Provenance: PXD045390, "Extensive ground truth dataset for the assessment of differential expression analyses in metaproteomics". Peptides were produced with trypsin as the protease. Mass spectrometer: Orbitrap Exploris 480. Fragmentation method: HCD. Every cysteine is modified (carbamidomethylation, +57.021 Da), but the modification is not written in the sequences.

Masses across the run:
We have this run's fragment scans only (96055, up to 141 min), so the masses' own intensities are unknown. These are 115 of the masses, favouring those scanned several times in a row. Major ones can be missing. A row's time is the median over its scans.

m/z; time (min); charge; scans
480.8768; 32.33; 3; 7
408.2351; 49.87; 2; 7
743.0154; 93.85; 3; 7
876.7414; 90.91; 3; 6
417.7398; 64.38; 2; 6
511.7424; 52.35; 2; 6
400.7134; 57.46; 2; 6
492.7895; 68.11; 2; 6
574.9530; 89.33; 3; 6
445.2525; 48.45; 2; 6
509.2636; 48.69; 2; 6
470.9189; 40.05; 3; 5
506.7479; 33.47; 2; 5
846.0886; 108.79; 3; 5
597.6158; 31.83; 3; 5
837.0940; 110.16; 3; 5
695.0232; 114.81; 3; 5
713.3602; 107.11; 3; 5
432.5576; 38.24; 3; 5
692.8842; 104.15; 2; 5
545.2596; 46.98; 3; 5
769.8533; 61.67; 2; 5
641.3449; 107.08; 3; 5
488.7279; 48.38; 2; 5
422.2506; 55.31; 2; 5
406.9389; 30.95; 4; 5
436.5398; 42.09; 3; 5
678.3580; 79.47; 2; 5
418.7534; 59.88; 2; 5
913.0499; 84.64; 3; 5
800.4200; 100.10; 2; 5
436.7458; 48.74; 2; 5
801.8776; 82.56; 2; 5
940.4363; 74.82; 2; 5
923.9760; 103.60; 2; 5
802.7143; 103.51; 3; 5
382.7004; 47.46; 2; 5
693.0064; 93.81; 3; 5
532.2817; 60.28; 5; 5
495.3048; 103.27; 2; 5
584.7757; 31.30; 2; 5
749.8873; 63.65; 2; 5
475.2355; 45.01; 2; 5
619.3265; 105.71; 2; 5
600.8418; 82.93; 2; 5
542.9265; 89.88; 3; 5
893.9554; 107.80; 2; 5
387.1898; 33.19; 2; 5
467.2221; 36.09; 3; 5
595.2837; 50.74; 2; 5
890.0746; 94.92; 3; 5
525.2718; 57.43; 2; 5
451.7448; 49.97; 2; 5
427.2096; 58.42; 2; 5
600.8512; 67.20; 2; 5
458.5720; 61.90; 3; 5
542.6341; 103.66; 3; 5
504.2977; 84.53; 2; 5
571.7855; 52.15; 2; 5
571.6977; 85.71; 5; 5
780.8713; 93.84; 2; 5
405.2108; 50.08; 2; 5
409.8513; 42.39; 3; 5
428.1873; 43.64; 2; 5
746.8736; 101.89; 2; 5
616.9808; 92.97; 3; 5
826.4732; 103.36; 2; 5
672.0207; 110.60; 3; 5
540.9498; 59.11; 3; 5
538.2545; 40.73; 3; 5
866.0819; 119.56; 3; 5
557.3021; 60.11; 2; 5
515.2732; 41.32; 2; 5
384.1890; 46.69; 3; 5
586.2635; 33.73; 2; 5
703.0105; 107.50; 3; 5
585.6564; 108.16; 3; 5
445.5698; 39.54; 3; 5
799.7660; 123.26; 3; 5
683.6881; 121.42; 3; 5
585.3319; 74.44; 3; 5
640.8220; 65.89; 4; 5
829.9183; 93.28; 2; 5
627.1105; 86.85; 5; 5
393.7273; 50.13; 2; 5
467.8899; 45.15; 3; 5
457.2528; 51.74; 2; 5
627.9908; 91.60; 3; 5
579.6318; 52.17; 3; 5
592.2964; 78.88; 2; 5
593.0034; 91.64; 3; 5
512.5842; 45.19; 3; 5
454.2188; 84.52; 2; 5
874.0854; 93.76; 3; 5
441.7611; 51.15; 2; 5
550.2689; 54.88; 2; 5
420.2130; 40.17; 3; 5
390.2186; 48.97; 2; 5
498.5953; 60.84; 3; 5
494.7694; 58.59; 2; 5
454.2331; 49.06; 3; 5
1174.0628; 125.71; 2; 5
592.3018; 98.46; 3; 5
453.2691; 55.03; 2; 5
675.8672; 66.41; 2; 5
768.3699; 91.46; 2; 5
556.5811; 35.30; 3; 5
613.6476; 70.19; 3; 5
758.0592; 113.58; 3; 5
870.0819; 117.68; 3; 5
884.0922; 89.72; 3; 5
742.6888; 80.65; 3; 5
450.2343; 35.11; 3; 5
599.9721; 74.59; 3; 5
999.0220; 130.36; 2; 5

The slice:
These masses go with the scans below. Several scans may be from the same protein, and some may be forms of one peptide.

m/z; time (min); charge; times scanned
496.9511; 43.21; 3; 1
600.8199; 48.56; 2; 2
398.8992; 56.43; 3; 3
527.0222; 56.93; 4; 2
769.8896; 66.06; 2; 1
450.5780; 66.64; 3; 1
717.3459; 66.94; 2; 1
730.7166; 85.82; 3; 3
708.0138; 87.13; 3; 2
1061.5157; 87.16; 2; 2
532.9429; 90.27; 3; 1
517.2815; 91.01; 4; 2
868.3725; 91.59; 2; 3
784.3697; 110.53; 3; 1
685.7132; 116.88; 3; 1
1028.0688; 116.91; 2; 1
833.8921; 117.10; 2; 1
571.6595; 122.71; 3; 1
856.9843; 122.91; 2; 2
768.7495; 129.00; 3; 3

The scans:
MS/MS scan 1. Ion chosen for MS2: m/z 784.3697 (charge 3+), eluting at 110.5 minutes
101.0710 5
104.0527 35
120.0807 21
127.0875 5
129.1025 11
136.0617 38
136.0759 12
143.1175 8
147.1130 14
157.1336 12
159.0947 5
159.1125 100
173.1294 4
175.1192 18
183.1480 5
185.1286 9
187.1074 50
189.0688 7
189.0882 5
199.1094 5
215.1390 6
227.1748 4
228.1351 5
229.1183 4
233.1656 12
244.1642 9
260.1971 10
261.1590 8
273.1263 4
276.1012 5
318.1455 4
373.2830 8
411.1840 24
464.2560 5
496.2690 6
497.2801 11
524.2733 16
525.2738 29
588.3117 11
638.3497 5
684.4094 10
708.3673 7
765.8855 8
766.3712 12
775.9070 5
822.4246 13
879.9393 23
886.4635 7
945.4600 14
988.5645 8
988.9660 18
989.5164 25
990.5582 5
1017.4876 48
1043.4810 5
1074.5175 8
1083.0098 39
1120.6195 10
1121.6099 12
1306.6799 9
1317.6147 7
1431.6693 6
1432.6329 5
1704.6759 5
Labelled peaks:
y1: 175.1192
y5: 588.3117
y12++: 708.3673
y13++: 765.8855
y14++: 822.4246
y15++: 879.9393
y16++: 945.4600
y17++: 988.9660
y18++: 1017.4876
y19++: 1083.0098
b2: 187.1074
b3: 318.1455
y9-NH3: 1043.4810
a2: 159.1125
AI-CO internal: 157.1336
AI internal: 185.1286
MG internal: 189.0688
LL internal: 227.1748
IN internal: 228.1351
DL internal: 229.1183
MGS internal: 276.1012
immonium M: 104.0527
Candidate peptides:
* SVMGSMDLDELLSNRDAINDR (99%)

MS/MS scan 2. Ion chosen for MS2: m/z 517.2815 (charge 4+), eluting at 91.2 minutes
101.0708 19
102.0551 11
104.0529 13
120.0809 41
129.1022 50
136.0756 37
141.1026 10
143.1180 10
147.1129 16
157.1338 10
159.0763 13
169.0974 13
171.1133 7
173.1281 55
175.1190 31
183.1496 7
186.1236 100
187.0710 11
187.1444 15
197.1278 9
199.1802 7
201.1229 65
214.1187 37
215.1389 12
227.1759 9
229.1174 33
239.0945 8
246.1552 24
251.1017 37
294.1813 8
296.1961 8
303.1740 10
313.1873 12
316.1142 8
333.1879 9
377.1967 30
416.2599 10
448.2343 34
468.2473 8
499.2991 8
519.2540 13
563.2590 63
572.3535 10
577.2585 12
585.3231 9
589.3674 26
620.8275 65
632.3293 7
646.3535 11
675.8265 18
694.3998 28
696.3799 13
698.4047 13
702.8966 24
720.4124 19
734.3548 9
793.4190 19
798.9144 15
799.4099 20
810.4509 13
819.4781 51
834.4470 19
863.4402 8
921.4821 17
Labelled peaks:
y1: 175.1190
y2: 246.1552
y3: 377.1967
y4: 448.2343
y5: 563.2590
y11++: 620.8275
y14++: 798.9144
b2: 229.1174
b5: 585.3231
b6: 698.4047
b11++: 646.3535
b12++: 702.8966
a2: 201.1229
immonium Q: 101.0708
immonium E: 102.0551
immonium M: 104.0529
y14++ 13C: 799.4099
Candidate peptides:
* VEIKDIQPPRDLVDAMAR (99%)

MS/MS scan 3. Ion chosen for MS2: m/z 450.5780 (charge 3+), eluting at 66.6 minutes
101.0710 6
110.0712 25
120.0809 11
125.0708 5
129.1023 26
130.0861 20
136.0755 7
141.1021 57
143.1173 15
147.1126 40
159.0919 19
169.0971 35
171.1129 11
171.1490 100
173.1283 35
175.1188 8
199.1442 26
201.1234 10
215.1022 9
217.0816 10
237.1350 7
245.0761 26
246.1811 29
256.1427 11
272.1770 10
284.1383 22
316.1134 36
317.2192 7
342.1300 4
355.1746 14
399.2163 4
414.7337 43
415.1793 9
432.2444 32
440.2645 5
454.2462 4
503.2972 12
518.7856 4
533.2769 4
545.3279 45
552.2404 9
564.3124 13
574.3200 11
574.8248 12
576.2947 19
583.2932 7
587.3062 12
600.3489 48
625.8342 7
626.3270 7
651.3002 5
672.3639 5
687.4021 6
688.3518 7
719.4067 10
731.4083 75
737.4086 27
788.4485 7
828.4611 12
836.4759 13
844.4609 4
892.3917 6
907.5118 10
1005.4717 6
Labelled peaks:
y1: 147.1126
y3: 317.2192
y4: 503.2972
y5: 600.3489
y6: 737.4086
y7: 836.4759
y8: 907.5118
y9++: 518.7856
y10++: 576.2947
y11++: 625.8342
b2: 199.1442
y1-H2O: 129.1023
y1-NH3: 130.0861
a2: 171.1490
DEA internal: 316.1134
VDEA internal: 415.1793
PWGI internal: 454.2462
immonium H: 110.0712
immonium W: 159.0919
Candidate peptides:
* VVDEAVHPWGIK (99%)

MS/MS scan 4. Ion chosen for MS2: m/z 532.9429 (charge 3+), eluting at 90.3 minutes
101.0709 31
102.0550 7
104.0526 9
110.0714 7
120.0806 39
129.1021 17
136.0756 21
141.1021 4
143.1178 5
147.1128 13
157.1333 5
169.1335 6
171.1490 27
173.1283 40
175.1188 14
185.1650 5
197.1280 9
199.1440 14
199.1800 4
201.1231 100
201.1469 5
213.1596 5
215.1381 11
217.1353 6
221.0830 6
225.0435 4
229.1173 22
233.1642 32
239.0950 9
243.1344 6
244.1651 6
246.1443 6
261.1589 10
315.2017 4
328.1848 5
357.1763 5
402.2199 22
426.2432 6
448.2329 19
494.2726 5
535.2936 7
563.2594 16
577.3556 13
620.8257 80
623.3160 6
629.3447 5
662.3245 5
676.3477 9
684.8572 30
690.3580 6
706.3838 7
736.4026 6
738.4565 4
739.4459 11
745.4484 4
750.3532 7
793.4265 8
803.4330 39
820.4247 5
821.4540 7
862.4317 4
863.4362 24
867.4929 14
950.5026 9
Compared with scan 2, this peptide measures about 469.29 Da lighter. Recurring here: that scan's y1, y4, y5 and y11++. Moved by the same mass: that scan's b6 to 229.1173 (b2 here).
Labelled peaks:
y1: 175.1188
y4: 448.2329
y5: 563.2594
y6: 662.3245
y11++: 620.8257
y12++: 684.8572
b2: 229.1173
b3: 357.1763
b6-NH3: 690.3580
a2: 201.1231
DLV internal: 328.1848
immonium Q: 101.0709
immonium M: 104.0526
Candidate peptides:
* DIQPPRDLVDAMAR (99%)

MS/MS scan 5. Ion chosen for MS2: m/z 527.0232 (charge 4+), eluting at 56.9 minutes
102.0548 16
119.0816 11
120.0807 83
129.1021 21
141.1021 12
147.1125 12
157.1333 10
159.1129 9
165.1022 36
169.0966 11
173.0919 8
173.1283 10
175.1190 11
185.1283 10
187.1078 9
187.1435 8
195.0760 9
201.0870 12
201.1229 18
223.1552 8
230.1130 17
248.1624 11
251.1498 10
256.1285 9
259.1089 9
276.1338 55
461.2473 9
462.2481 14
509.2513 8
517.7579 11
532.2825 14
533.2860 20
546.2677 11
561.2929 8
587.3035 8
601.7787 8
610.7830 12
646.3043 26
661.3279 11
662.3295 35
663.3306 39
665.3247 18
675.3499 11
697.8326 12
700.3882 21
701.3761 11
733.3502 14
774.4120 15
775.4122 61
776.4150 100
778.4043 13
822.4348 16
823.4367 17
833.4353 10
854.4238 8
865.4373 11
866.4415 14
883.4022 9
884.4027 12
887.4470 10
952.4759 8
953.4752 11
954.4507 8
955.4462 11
Labelled peaks: none made
Candidate peptides: unknown

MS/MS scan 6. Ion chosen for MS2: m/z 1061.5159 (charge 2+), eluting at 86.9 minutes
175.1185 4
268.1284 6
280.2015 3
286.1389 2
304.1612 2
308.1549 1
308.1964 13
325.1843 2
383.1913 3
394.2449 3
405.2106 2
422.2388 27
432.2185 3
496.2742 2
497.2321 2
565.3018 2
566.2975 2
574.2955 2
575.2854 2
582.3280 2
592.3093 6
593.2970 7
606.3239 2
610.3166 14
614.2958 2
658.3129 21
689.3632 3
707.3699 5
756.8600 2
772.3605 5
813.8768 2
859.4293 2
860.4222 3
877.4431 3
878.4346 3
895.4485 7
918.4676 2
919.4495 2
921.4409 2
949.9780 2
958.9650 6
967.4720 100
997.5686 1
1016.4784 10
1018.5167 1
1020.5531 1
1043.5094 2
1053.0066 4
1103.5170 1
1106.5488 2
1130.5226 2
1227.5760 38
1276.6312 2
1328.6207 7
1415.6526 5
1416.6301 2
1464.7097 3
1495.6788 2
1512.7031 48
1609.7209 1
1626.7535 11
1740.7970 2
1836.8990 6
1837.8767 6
Labelled peaks:
y1: 175.1185
y2: 304.1612
y3: 432.2185
y5: 658.3129
y6: 772.3605
y8: 1016.4784
y9: 1130.5226
y10: 1227.5760
y10++: 614.2958
y11: 1328.6207
y12: 1415.6526
y13: 1512.7031
y13++: 756.8600
y14: 1626.7535
y14++: 813.8768
y16: 1836.8990
y17++: 967.4720
b3: 286.1389
b4: 383.1913
b5: 496.2742
b6: 610.3166
b7: 707.3699
b9: 895.4485
b11: 1106.5488
b14: 1464.7097
y13-NH3: 1495.6788
y14-NH3: 1609.7209
y17-NH3++: 958.9650
b3-H2O: 268.1284
b6-H2O: 592.3093
b6-NH3: 593.2970
b7-H2O: 689.3632
b9-H2O: 877.4431
b9-NH3: 878.4346
a6: 582.3280
precursor-NH3++: 1053.0066
PPI internal: 308.1964
PIN internal: 325.1843
PPIN internal: 422.2388
PSTPN internal: 497.2321
PPINPS internal: 606.3239
Candidate peptides:
* STPPINPSTPNPFNPEQER (99%)

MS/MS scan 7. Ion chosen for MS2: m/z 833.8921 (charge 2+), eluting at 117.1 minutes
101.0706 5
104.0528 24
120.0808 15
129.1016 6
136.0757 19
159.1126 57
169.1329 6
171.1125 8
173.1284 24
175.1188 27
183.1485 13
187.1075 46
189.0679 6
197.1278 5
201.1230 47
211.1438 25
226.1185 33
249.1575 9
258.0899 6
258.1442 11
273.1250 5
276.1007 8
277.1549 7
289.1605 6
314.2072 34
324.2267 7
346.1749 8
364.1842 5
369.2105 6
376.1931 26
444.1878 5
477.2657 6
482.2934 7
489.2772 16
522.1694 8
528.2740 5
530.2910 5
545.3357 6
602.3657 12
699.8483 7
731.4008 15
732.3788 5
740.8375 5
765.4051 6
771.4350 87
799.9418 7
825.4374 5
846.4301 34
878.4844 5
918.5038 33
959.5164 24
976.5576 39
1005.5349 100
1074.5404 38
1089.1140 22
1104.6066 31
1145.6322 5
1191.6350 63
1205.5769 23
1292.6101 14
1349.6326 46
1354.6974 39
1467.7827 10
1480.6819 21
Relative to scan 1, the neutral mass is about 684.32 Da lighter. Recurring here: scan 1's b2 and y1. Shifted by that mass, divided by the ion's charge: that scan's y19++ to 740.8375 (y13++ here).
Labelled peaks:
y1: 175.1188
y2: 289.1605
y3: 376.1931
y4: 489.2772
y5: 602.3657
y6: 731.4008
y7: 846.4301
y8: 959.5164
y9: 1074.5404
y10: 1205.5769
y11: 1292.6101
y12: 1349.6326
y13: 1480.6819
y13++: 740.8375
b2: 187.1075
b5-H2O: 444.1878
a2: 159.1126
MGS-H2O internal: 258.0899
MGS internal: 276.1007
immonium M: 104.0528
Candidate peptides:
* SVMGSMDLDELLSNR (99%)
Probable co-eluting peptide: SILYSVSFPEGLTVR [z=2] - b2 201.1230, b3 314.2072, y5 545.3357, y7 771.4350, y8 918.5038, y9 1005.5349, y10 1104.6066, y11 1191.6350, y12 1354.6974, y13 1467.7827

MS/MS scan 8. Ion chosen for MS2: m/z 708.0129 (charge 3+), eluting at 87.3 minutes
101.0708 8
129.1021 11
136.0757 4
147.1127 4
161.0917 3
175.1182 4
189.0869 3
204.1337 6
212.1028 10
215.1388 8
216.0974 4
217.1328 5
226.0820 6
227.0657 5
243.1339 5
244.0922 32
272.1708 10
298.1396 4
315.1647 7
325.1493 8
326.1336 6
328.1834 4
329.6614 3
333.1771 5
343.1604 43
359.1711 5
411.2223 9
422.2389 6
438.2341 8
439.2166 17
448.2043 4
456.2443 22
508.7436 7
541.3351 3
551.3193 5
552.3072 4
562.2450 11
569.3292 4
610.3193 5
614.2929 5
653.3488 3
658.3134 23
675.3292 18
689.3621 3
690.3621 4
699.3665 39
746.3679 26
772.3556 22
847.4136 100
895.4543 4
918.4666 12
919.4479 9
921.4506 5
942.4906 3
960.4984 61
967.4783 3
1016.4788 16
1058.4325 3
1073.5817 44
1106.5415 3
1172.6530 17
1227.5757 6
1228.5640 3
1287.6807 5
Same neutral mass as scan 6, in a different charge state and at about the same time. Recurring here: scan 6's b11, y1, y5, y6, y8, y10, y10++ and y17++.
Labelled peaks:
y1: 175.1182
y5: 658.3134
y5++: 329.6614
y6: 772.3556
y8: 1016.4788
y8++: 508.7436
y10: 1227.5757
y10++: 614.2929
y17++: 967.4783
b2: 189.0869
b6: 610.3193
b9: 895.4543
b11: 1106.5415
b7-H2O: 689.3621
a2: 161.0917
immonium Q: 101.0708
Candidate peptides:
* STPPINPSTPNPFNPEQER (90%)

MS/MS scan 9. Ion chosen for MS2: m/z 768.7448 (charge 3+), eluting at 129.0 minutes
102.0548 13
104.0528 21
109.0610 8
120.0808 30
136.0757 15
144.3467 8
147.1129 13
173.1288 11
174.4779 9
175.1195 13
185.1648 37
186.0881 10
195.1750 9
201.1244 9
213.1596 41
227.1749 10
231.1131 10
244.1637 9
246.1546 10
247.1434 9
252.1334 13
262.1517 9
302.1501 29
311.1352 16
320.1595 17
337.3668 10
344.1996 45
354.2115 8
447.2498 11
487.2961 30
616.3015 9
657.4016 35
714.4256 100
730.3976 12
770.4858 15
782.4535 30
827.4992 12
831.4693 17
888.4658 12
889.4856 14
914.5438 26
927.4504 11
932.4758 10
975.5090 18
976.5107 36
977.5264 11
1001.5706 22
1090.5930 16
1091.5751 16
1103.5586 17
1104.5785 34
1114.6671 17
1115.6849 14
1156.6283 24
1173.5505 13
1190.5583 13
Labelled peaks:
y1: 175.1195
y2: 246.1546
y5: 487.2961
y7: 657.4016
y8: 714.4256
y9: 827.4992
y10: 914.5438
y11: 1001.5706
y12: 1114.6671
b2: 213.1596
b3: 344.1996
b11: 1190.5583
a2: 185.1648
SI-CO internal: 173.1288
SI internal: 201.1244
IL internal: 227.1749
immonium E: 102.0548
immonium M: 104.0528
Candidate peptides:
* IVMMPMEASSILSSLGGIGAIAR (99%)

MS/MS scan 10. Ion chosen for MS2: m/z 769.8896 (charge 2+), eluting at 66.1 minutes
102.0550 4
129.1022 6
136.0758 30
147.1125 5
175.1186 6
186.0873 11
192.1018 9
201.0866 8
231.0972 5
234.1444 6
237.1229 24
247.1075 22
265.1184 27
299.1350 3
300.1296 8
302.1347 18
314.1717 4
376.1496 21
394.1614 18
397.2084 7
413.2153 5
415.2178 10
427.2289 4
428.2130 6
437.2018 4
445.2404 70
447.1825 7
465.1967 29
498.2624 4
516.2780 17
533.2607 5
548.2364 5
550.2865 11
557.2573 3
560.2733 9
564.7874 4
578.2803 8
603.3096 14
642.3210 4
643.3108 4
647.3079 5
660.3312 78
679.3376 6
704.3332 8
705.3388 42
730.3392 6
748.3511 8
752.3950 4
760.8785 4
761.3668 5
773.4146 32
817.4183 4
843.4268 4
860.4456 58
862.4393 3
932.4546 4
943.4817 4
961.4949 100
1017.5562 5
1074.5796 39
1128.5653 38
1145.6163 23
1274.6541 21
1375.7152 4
Labelled peaks:
y1: 147.1125
y2: 234.1444
y4: 445.2404
y5: 516.2780
y6: 603.3096
y7: 660.3312
y8: 773.4146
y9: 860.4456
y10: 961.4949
y11: 1074.5796
y12: 1145.6163
y13: 1274.6541
y14: 1375.7152
b2: 265.1184
b3: 394.1614
b4: 465.1967
b5: 578.2803
y1-H2O: 129.1022
y4-H2O: 427.2289
y4-NH3: 428.2130
y5-H2O: 498.2624
y7-H2O: 642.3210
y7-NH3: 643.3108
y9-NH3: 843.4268
y10-H2O: 943.4817
b2-H2O: 247.1075
b3-H2O: 376.1496
b4-H2O: 447.1825
b5-H2O: 560.2733
b7-H2O: 748.3511
a2: 237.1229
a4: 437.2018
a5: 550.2865
precursor-H2O++: 760.8785
EA internal: 201.0866
TE internal: 231.0972
PNS internal: 299.1350
TEA internal: 302.1347
EAL internal: 314.1717
TEAL internal: 415.2178
immonium E: 102.0550
immonium Y: 136.0758
Candidate peptides:
* YTEALTSIGSAPNSK (99%)
Probable co-eluting peptide: NANLPVDAQATGVDR [z=2] - y1 175.1186, b2 186.0873, b3 300.1296, b4 413.2153, y8 817.4183, y11 1128.5653

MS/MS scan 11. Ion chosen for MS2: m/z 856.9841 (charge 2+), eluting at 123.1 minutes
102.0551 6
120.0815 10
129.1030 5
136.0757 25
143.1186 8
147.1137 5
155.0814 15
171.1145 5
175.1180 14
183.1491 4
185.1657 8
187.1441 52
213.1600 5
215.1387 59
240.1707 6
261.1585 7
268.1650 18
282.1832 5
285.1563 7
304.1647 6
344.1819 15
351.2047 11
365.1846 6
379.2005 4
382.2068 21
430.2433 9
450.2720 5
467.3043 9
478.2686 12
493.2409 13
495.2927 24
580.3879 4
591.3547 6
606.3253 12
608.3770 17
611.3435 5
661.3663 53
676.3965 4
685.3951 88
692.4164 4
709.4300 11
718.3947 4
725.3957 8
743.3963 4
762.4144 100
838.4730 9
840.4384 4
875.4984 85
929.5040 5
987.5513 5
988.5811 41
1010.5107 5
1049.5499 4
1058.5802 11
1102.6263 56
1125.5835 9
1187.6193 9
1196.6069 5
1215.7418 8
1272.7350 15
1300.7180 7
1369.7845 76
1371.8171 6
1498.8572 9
Labelled peaks:
y1: 175.1180
y2: 304.1647
y5: 661.3663
y6: 762.4144
y7: 875.4984
y8: 988.5811
y9: 1102.6263
y11: 1272.7350
y12: 1369.7845
y12++: 685.3951
b2: 215.1387
b3: 344.1819
b6: 611.3435
b8: 838.4730
y12-H2O++: 676.3965
a2: 187.1441
GL-CO internal: 143.1186
PG internal: 155.0814
GL internal: 171.1145
FI internal: 261.1585
PGL internal: 268.1650
GLN internal: 285.1563
PGLN internal: 382.2068
PGLNL internal: 495.2927
PGLNLI internal: 608.3770
immonium E: 102.0551
immonium F: 120.0815
Candidate peptides:
* TLEPGLNLITPFIER (99%)

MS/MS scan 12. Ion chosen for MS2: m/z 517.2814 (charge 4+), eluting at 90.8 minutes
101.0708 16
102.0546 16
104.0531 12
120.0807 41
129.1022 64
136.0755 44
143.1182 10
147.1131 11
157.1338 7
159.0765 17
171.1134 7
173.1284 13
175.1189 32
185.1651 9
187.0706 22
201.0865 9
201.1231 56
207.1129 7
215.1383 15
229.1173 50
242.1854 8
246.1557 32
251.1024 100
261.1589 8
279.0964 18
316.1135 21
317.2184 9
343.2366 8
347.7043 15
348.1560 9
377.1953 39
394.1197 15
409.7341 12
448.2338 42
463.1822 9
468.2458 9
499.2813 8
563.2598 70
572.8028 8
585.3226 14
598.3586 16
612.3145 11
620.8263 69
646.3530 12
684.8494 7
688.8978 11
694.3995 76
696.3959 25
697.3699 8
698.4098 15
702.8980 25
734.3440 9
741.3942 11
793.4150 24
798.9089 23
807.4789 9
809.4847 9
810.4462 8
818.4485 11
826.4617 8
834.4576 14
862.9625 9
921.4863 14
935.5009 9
The same precursor as scan 2 and at about the same time. Shared peaks include that scan's b12++, y1, y2, y3, y4, y5, y11++ and y14++.
Labelled peaks:
y1: 175.1189
y2: 246.1557
y3: 377.1953
y4: 448.2338
y5: 563.2598
y11++: 620.8263
y12++: 684.8494
y13++: 741.3942
y14++: 798.9089
y15++: 862.9625
b2: 229.1173
b5: 585.3226
b6: 698.4098
b7: 826.4617
b11++: 646.3530
b12++: 702.8980
y11-NH3++: 612.3145
a2: 201.1231
immonium Q: 101.0708
immonium E: 102.0546
immonium M: 104.0531
Candidate peptides:
* VEIKDIQPPRDLVDAMAR (99%)

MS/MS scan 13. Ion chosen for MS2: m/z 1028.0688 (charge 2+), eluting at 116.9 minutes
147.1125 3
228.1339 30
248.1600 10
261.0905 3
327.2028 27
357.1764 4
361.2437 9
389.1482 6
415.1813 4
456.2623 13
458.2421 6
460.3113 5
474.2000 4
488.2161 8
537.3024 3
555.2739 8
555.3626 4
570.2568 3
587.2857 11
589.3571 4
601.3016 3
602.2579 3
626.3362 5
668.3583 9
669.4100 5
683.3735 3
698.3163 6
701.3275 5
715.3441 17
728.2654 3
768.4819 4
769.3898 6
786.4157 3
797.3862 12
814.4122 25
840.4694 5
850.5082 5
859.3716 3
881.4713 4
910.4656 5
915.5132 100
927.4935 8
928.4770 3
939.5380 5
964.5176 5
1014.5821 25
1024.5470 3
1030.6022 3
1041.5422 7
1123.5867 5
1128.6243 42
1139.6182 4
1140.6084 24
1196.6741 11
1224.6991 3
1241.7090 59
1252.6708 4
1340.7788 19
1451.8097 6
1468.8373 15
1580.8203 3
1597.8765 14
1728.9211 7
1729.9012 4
Labelled peaks:
y1: 147.1125
y2: 248.1600
y3: 361.2437
y4: 460.3113
y5: 589.3571
y8: 915.5132
y9: 1014.5821
y10: 1128.6243
y11: 1241.7090
y12: 1340.7788
y13: 1468.8373
y14: 1597.8765
y15: 1728.9211
b2: 228.1339
b3: 327.2028
b4: 458.2421
b5: 587.2857
b6: 715.3441
b7: 814.4122
b8: 927.4935
b9: 1041.5422
b10: 1140.6084
y13-NH3: 1451.8097
b5-NH3: 570.2568
b6-NH3: 698.3163
b7-NH3: 797.3862
b8-NH3: 910.4656
b10-NH3: 1123.5867
a7: 786.4157
ME internal: 261.0905
EQV internal: 357.1764
MEQ internal: 389.1482
NVME internal: 474.2000
VMEQ internal: 488.2161
PTQEV internal: 555.2739
PTQEVI internal: 668.3583
Candidate peptides:
* LNVMEQVLNVPTQEVITK (90%)

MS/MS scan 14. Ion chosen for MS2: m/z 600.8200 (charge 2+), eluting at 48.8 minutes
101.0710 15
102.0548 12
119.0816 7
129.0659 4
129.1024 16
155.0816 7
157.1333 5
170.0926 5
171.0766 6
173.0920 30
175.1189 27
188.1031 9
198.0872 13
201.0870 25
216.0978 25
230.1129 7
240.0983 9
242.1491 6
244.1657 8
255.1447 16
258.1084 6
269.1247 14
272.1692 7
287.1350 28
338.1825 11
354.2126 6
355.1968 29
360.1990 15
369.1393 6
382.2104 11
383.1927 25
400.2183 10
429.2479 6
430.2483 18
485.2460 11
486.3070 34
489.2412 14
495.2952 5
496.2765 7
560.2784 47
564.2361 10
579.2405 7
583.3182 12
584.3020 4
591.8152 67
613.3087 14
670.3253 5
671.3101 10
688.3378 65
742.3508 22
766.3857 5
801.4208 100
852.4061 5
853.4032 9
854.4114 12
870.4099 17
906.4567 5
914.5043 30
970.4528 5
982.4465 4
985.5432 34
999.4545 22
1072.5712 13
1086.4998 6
Labelled peaks:
y1: 175.1189
y3: 360.1990
y4: 489.2412
y5: 560.2784
y6: 688.3378
y7: 801.4208
y8: 914.5043
y9: 985.5432
y10: 1072.5712
b2: 216.0978
b3: 287.1350
b4: 400.2183
y6-H2O: 670.3253
y6-NH3: 671.3101
b2-H2O: 198.0872
b3-H2O: 269.1247
b4-H2O: 382.2104
b4-NH3: 383.1927
b5-H2O: 495.2952
b5-NH3: 496.2765
a1: 101.0710
a2: 188.1031
precursor-H2O++: 591.8152
AEG-H2O internal: 240.0983
LQ internal: 242.1491
AEG internal: 258.1084
immonium E: 102.0548
Candidate peptides:
* QSAILQAEGQR (99%)
Probable co-eluting peptide: AEEQEQFYR [z=2] - b2 201.0870, y2 338.1825, y4 613.3087, y5 742.3508, y6 870.4099, y7 999.4545

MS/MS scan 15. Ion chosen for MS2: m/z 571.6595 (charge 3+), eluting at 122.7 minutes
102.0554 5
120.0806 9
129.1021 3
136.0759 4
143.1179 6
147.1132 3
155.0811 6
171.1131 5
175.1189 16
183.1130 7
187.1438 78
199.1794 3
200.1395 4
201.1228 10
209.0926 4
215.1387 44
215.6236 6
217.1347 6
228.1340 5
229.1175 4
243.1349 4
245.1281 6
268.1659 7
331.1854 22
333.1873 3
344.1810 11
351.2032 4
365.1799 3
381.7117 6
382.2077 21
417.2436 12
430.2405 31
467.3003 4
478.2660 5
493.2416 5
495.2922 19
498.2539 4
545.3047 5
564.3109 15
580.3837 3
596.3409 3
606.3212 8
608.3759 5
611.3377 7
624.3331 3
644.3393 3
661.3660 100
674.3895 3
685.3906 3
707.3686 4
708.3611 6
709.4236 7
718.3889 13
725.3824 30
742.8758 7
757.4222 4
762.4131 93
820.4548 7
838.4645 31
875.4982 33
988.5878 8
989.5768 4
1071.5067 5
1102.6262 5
The same neutral mass as scan 11, at another charge and at about the same time. The peaks in common include that scan's b8, y1, y5, y6, y7, y8, y9 and y12++.
Labelled peaks:
y1: 175.1189
y3: 417.2436
y4: 564.3109
y5: 661.3660
y5++: 331.1854
y6: 762.4131
y6++: 381.7117
y7: 875.4982
y8: 988.5878
y9: 1102.6262
y12++: 685.3906
b2: 215.1387
b3: 344.1810
b5: 498.2539
b6: 611.3377
b7: 725.3824
b8: 838.4645
y5-NH3: 644.3393
b7-H2O: 707.3686
b7-NH3: 708.3611
b8-H2O: 820.4548
a2: 187.1438
GL-CO internal: 143.1179
PG internal: 155.0811
GL internal: 171.1131
LN-CO internal: 200.1395
PF-CO internal: 217.1347
LN internal: 228.1340
LE internal: 243.1349
PF internal: 245.1281
PGL internal: 268.1659
PGLN internal: 382.2077
PGLNL internal: 495.2922
PGLNLI internal: 608.3759
immonium E: 102.0554
immonium F: 120.0806
Candidate peptides:
* TLEPGLNLITPFIER (99%)
Probable co-eluting peptide: AGNGLLEGMLDLVPSAR [z=3] - y3 333.1873, y4 430.2405, y7 757.4222, b11 1071.5067

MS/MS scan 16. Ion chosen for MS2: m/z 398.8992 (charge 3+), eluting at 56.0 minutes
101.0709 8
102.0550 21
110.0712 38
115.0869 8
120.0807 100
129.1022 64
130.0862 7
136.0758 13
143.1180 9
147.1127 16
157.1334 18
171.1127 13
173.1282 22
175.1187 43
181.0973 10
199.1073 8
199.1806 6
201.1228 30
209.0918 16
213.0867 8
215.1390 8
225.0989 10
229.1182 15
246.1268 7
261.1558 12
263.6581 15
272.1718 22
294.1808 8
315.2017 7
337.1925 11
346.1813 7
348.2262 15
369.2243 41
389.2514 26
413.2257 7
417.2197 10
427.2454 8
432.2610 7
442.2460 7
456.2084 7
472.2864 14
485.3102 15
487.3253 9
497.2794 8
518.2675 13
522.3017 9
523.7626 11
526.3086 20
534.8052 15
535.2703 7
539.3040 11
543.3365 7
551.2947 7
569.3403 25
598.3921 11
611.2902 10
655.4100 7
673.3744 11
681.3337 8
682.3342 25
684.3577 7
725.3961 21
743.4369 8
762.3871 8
Relative to scan 12, this peptide measures about 871.42 Da lighter. Recurring here: scan 12's b2 and y1. Moved by the same mass, divided by the ion's charge: scan 12's y15++ to 427.2454 (y7++ here).
Labelled peaks:
y1: 175.1187
y2: 272.1718
y3: 369.2243
y4: 497.2794
y6: 725.3961
y7++: 427.2454
b2: 229.1182
y9-H2O++: 539.3040
a2: 201.1228
immonium Q: 101.0709
immonium E: 102.0550
Candidate peptides:
* VEIKDIQPPR (99%)
Probable co-eluting peptide: VGKFPFTANGR [z=3] - y3 346.1813, y4 417.2197, b4 432.2610, y5 518.2675, y7 762.3871

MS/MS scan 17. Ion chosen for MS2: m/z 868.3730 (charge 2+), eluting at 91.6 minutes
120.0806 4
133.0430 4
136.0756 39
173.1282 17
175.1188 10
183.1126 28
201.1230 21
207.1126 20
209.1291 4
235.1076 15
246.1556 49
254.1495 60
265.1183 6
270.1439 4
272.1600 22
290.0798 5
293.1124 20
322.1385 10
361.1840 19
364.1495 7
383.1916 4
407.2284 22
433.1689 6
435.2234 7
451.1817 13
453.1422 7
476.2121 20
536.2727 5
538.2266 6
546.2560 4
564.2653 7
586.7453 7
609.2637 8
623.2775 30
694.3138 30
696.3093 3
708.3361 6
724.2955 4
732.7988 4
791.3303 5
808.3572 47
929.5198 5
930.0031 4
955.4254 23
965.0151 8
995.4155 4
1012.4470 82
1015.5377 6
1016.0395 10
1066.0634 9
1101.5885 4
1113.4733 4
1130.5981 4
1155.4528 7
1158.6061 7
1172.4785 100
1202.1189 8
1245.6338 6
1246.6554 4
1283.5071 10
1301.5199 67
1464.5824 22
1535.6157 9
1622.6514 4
Labelled peaks:
y1: 175.1188
y2: 246.1556
y3: 361.1840
y4: 476.2121
y5: 623.2775
y6: 694.3138
y7: 808.3572
y8: 955.4254
y9: 1012.4470
y10: 1172.4785
y10++: 586.7453
y11: 1301.5199
y12: 1464.5824
y12++: 732.7988
y13: 1535.6157
y14: 1622.6514
b2: 201.1230
b3: 272.1600
b4: 435.2234
b5: 564.2653
b6: 724.2955
b10: 1113.4733
y7-NH3: 791.3303
y9-NH3: 995.4155
y10-NH3: 1155.4528
y11-H2O: 1283.5071
b2-H2O: 183.1126
b3-H2O: 254.1495
b5-H2O: 546.2560
a2: 173.1282
a4: 407.2284
a5: 536.2727
AY-CO internal: 207.1126
AY internal: 235.1076
YE-CO internal: 265.1183
EC internal: 290.0798
YE internal: 293.1124
SAY internal: 322.1385
AYE internal: 364.1495
SAYE internal: 451.1817
YEC internal: 453.1422
immonium F: 120.0806
immonium C(cam): 133.0430
immonium Y: 136.0756
Candidate peptides:
* LSAYECGFNAFDDAR (99%)

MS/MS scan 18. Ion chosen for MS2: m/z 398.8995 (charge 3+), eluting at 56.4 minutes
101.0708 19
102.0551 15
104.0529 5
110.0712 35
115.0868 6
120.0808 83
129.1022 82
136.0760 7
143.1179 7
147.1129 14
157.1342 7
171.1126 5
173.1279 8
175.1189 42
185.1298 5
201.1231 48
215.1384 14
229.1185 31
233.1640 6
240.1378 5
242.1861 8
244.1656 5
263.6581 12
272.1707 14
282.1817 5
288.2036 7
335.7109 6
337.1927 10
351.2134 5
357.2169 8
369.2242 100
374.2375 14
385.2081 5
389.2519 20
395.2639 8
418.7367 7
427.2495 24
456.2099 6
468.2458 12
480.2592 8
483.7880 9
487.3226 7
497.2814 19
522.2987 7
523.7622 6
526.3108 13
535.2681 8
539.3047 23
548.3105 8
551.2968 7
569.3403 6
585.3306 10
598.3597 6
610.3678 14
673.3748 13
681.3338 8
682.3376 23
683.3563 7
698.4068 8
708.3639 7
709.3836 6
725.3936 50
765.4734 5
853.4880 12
Same precursor as scan 16 and at about the same time. Recurring here: scan 16's b2, y1, y2, y3, y4, y6 and y7++.
Labelled peaks:
y1: 175.1189
y2: 272.1707
y3: 369.2242
y4: 497.2814
y5: 610.3678
y6: 725.3936
y7: 853.4880
y7++: 427.2495
y8++: 483.7880
y9++: 548.3105
b2: 229.1185
b5: 585.3306
b6: 698.4068
y3-H2O: 351.2134
y4-NH3: 480.2592
y6-NH3: 708.3639
y7-NH3++: 418.7367
y9-H2O++: 539.3047
a2: 201.1231
IK internal: 242.1861
immonium Q: 101.0708
immonium E: 102.0551
Candidate peptides:
* VEIKDIQPPR (99%)

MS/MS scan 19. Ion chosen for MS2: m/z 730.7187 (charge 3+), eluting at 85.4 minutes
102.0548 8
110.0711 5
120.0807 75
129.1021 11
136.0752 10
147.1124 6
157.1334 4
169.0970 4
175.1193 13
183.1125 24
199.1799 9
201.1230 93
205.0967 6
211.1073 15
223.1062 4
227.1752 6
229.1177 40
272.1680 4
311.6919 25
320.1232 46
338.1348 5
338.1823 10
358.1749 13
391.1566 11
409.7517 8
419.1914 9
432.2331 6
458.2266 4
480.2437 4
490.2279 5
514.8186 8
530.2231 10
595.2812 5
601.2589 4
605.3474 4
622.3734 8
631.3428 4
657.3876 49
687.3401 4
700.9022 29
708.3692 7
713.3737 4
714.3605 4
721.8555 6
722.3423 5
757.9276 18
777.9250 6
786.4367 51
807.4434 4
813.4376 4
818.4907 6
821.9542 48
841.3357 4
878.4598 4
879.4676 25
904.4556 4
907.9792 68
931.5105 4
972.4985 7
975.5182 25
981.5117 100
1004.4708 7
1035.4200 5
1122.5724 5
Labelled peaks:
y1: 175.1193
y2: 272.1680
y5: 622.3734
y5++: 311.6919
y7: 818.4907
y7++: 409.7517
y9++: 514.8186
y12++: 657.3876
y13++: 700.9022
y14++: 757.9276
y15++: 786.4367
y16++: 821.9542
y17++: 879.4676
y18++: 907.9792
y19++: 981.5117
b2: 229.1177
y5-NH3: 605.3474
y15-NH3++: 777.9250
y16-NH3++: 813.4376
y19-H2O++: 972.4985
b2-H2O: 211.1073
b3-H2O: 358.1749
b5-H2O: 530.2231
b6-H2O: 601.2589
a1: 102.0548
a2: 201.1230
FG internal: 205.0967
FGD internal: 320.1232
VFGD internal: 419.1914
immonium F: 120.0807
Candidate peptides:
* EVFGDAGNSPSTPLPVPPRPR (99%)

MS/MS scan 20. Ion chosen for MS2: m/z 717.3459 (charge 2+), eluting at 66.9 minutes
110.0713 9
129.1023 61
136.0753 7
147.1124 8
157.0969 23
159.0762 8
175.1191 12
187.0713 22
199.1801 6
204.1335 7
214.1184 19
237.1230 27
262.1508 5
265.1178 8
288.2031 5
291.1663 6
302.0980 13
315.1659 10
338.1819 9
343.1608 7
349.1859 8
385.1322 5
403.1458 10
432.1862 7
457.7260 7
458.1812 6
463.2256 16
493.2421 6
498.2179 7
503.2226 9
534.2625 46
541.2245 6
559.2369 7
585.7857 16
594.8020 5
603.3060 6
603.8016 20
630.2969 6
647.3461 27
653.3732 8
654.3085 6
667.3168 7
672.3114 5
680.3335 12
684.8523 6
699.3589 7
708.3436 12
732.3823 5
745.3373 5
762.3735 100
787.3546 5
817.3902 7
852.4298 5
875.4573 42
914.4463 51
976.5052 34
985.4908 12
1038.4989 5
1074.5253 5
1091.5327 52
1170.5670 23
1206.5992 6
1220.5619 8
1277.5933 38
Labelled peaks: none made
Candidate peptides: unassigned

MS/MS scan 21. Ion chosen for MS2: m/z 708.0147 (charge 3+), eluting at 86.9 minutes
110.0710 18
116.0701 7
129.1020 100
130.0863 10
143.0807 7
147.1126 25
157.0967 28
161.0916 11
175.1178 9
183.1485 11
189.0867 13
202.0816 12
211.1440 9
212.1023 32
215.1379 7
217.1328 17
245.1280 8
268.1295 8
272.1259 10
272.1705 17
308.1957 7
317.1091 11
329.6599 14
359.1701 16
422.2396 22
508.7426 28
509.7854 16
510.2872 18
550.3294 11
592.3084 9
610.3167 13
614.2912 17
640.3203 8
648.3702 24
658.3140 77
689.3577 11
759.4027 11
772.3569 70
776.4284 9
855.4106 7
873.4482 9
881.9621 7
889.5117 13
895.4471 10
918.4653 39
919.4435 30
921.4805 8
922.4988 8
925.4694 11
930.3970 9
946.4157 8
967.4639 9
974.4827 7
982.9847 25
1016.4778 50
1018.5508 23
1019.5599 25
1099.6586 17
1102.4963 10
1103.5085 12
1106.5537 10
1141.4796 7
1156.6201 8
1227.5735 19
Same neutral mass as scan 6, at another charge and at about the same time. Shared peaks include scan 6's b11, y1, y5, y6, y8, y10, y10++ and y17++.
Labelled peaks:
y1: 175.1178
y5: 658.3140
y5++: 329.6599
y6: 772.3569
y8: 1016.4778
y8++: 508.7426
y10: 1227.5735
y10++: 614.2912
y17++: 967.4639
b2: 189.0867
b6: 610.3167
b9: 895.4471
b11: 1106.5537
y4-H2O++: 272.1259
b3-H2O: 268.1295
b6-H2O: 592.3084
b7-H2O: 689.3577
b10-H2O: 974.4827
a2: 161.0916
PPI internal: 308.1957
NPF internal: 359.1701
PPIN internal: 422.2396
Candidate peptides:
* STPPINPSTPNPFNPEQER (90%)

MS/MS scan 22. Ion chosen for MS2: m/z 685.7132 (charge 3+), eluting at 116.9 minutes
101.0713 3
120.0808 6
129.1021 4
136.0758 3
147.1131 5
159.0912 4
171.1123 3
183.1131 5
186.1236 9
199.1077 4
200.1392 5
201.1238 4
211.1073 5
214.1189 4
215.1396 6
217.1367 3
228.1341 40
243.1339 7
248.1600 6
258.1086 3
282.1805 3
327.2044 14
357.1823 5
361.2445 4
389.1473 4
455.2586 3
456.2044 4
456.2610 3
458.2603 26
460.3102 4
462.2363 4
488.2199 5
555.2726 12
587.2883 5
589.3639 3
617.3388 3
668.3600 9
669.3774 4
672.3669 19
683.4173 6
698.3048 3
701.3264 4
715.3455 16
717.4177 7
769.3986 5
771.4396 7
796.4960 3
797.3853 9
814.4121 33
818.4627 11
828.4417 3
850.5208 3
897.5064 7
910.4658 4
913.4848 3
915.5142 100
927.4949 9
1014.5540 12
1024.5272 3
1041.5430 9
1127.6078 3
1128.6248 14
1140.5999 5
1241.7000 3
The same neutral mass as scan 13, in a different charge state and at about the same time. Shared peaks include that scan's y1, y2, y3, y4, y5, y8, y10 and y11.
Labelled peaks:
y1: 147.1131
y2: 248.1600
y3: 361.2445
y4: 460.3102
y5: 589.3639
y6: 717.4177
y7: 818.4627
y8: 915.5142
y8++: 458.2603
y10: 1128.6248
y11: 1241.7000
b2: 228.1341
b3: 327.2044
b5: 587.2883
b6: 715.3455
b7: 814.4121
b8: 927.4949
b9: 1041.5430
b10: 1140.5999
y1-H2O: 129.1021
y8-H2O: 897.5064
b2-NH3: 211.1073
b7-NH3: 797.3853
b8-NH3: 910.4658
a2: 200.1392
PT-CO internal: 171.1123
NV-CO internal: 186.1236
PT internal: 199.1077
NV internal: 214.1189
IT internal: 215.1396
EQ internal: 258.1086
MEQ internal: 389.1473
QVLN internal: 455.2586
VMEQ internal: 488.2199
PTQEVI internal: 668.3600
immonium Q: 101.0713
Candidate peptides:
* LNVMEQVLNVPTQEVITK (99%)

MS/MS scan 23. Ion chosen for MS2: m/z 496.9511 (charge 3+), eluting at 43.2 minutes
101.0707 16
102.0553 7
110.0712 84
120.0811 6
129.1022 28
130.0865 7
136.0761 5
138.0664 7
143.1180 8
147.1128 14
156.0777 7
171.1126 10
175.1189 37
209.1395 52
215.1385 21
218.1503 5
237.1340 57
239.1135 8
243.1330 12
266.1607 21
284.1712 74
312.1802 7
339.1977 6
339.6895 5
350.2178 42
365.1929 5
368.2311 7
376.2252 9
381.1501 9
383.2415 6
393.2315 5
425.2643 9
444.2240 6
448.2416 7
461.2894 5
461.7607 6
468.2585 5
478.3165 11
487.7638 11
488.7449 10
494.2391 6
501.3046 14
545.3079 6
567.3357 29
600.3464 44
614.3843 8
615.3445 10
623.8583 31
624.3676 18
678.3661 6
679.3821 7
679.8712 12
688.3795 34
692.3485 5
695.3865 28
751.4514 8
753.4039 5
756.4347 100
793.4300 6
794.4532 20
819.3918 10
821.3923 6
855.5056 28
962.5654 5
Labelled peaks:
y1: 175.1189
y2: 312.1802
y3: 425.2643
y5: 567.3357
y5++: 284.1712
y9: 962.5654
y11++: 623.8583
y12++: 688.3795
b2: 243.1330
b6: 695.3865
b7: 794.4532
b8++: 461.7607
y6-NH3++: 339.6895
y11-NH3++: 615.3445
y12-H2O++: 679.3821
y12-NH3++: 679.8712
b6-NH3: 678.3661
a2: 215.1385
immonium Q: 101.0707
immonium E: 102.0553
immonium H: 110.0712
Candidate peptides:
* IEQRPAVQAALHR (99%)
Probable co-eluting peptide: DQHLPSVAK [z=2] - y1 147.1128, y2 218.1503, b3 381.1501, b4 494.2391, y5 501.3046, y6 614.3843, y7 751.4514

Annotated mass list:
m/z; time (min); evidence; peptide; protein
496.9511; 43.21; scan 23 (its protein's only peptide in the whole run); IEQRPAVQAALHR; gstA3 (rests on one peptide)
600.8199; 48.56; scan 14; QSAILQAEGQR; Band 7 domain-containing protein (Q1MBW7)
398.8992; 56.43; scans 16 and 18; VEIKDIQPPR; Band 7 domain-containing protein (Q1MBW7)
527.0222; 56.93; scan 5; unknown; -
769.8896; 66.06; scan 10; YTEALTSIGSAPNSK; Band 7 domain-containing protein (Q1MBW7)
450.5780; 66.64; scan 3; VVDEAVHPWGIK; Band 7 domain-containing protein (Q1MBW7)
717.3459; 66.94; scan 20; unknown; -
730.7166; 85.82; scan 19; EVFGDAGNSPSTPLPVPPRPR; Band 7 domain-containing protein (Q1MBW7)
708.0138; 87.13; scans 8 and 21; STPPINPSTPNPFNPEQER; Band 7 domain-containing protein (Q1MBW7)
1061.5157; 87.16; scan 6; STPPINPSTPNPFNPEQER; Band 7 domain-containing protein (Q1MBW7)
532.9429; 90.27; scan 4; DIQPPRDLVDAMAR; Band 7 domain-containing protein (Q1MBW7)
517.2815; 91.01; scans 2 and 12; VEIKDIQPPRDLVDAMAR; Band 7 domain-containing protein (Q1MBW7)
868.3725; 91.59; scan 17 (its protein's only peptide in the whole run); LSAYECGFNAFDDAR; nuoA (rests on one peptide)
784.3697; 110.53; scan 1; SVMGSMDLDELLSNRDAINDR; Band 7 domain-containing protein (Q1MBW7)
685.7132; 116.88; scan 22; LNVMEQVLNVPTQEVITK; Band 7 domain-containing protein (Q1MBW7)
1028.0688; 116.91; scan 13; LNVMEQVLNVPTQEVITK; Band 7 domain-containing protein (Q1MBW7)
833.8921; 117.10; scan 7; SVMGSMDLDELLSNR; Band 7 domain-containing protein (Q1MBW7)
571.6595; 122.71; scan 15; TLEPGLNLITPFIER; Band 7 domain-containing protein (Q1MBW7)
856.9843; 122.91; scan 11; TLEPGLNLITPFIER; Band 7 domain-containing protein (Q1MBW7)
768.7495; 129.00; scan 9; IVMMPMEASSILSSLGGIGAIAR; Band 7 domain-containing protein (Q1MBW7)

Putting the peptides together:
- Scans 1, 2, 3, 4, 6, 7, 8, 9, 10, 11, 12, 13, 14, 15, 16, 18, 19, 21 and 22: 13 peptides of Band 7 domain-containing protein (RL4077, Q1MBW7, Rhizobium johnstonii). These scans cover residues 45-59, 64-81, 123-143, 147-158, 162-179, 210-220, 264-322 and 328-346 of its 346 residues.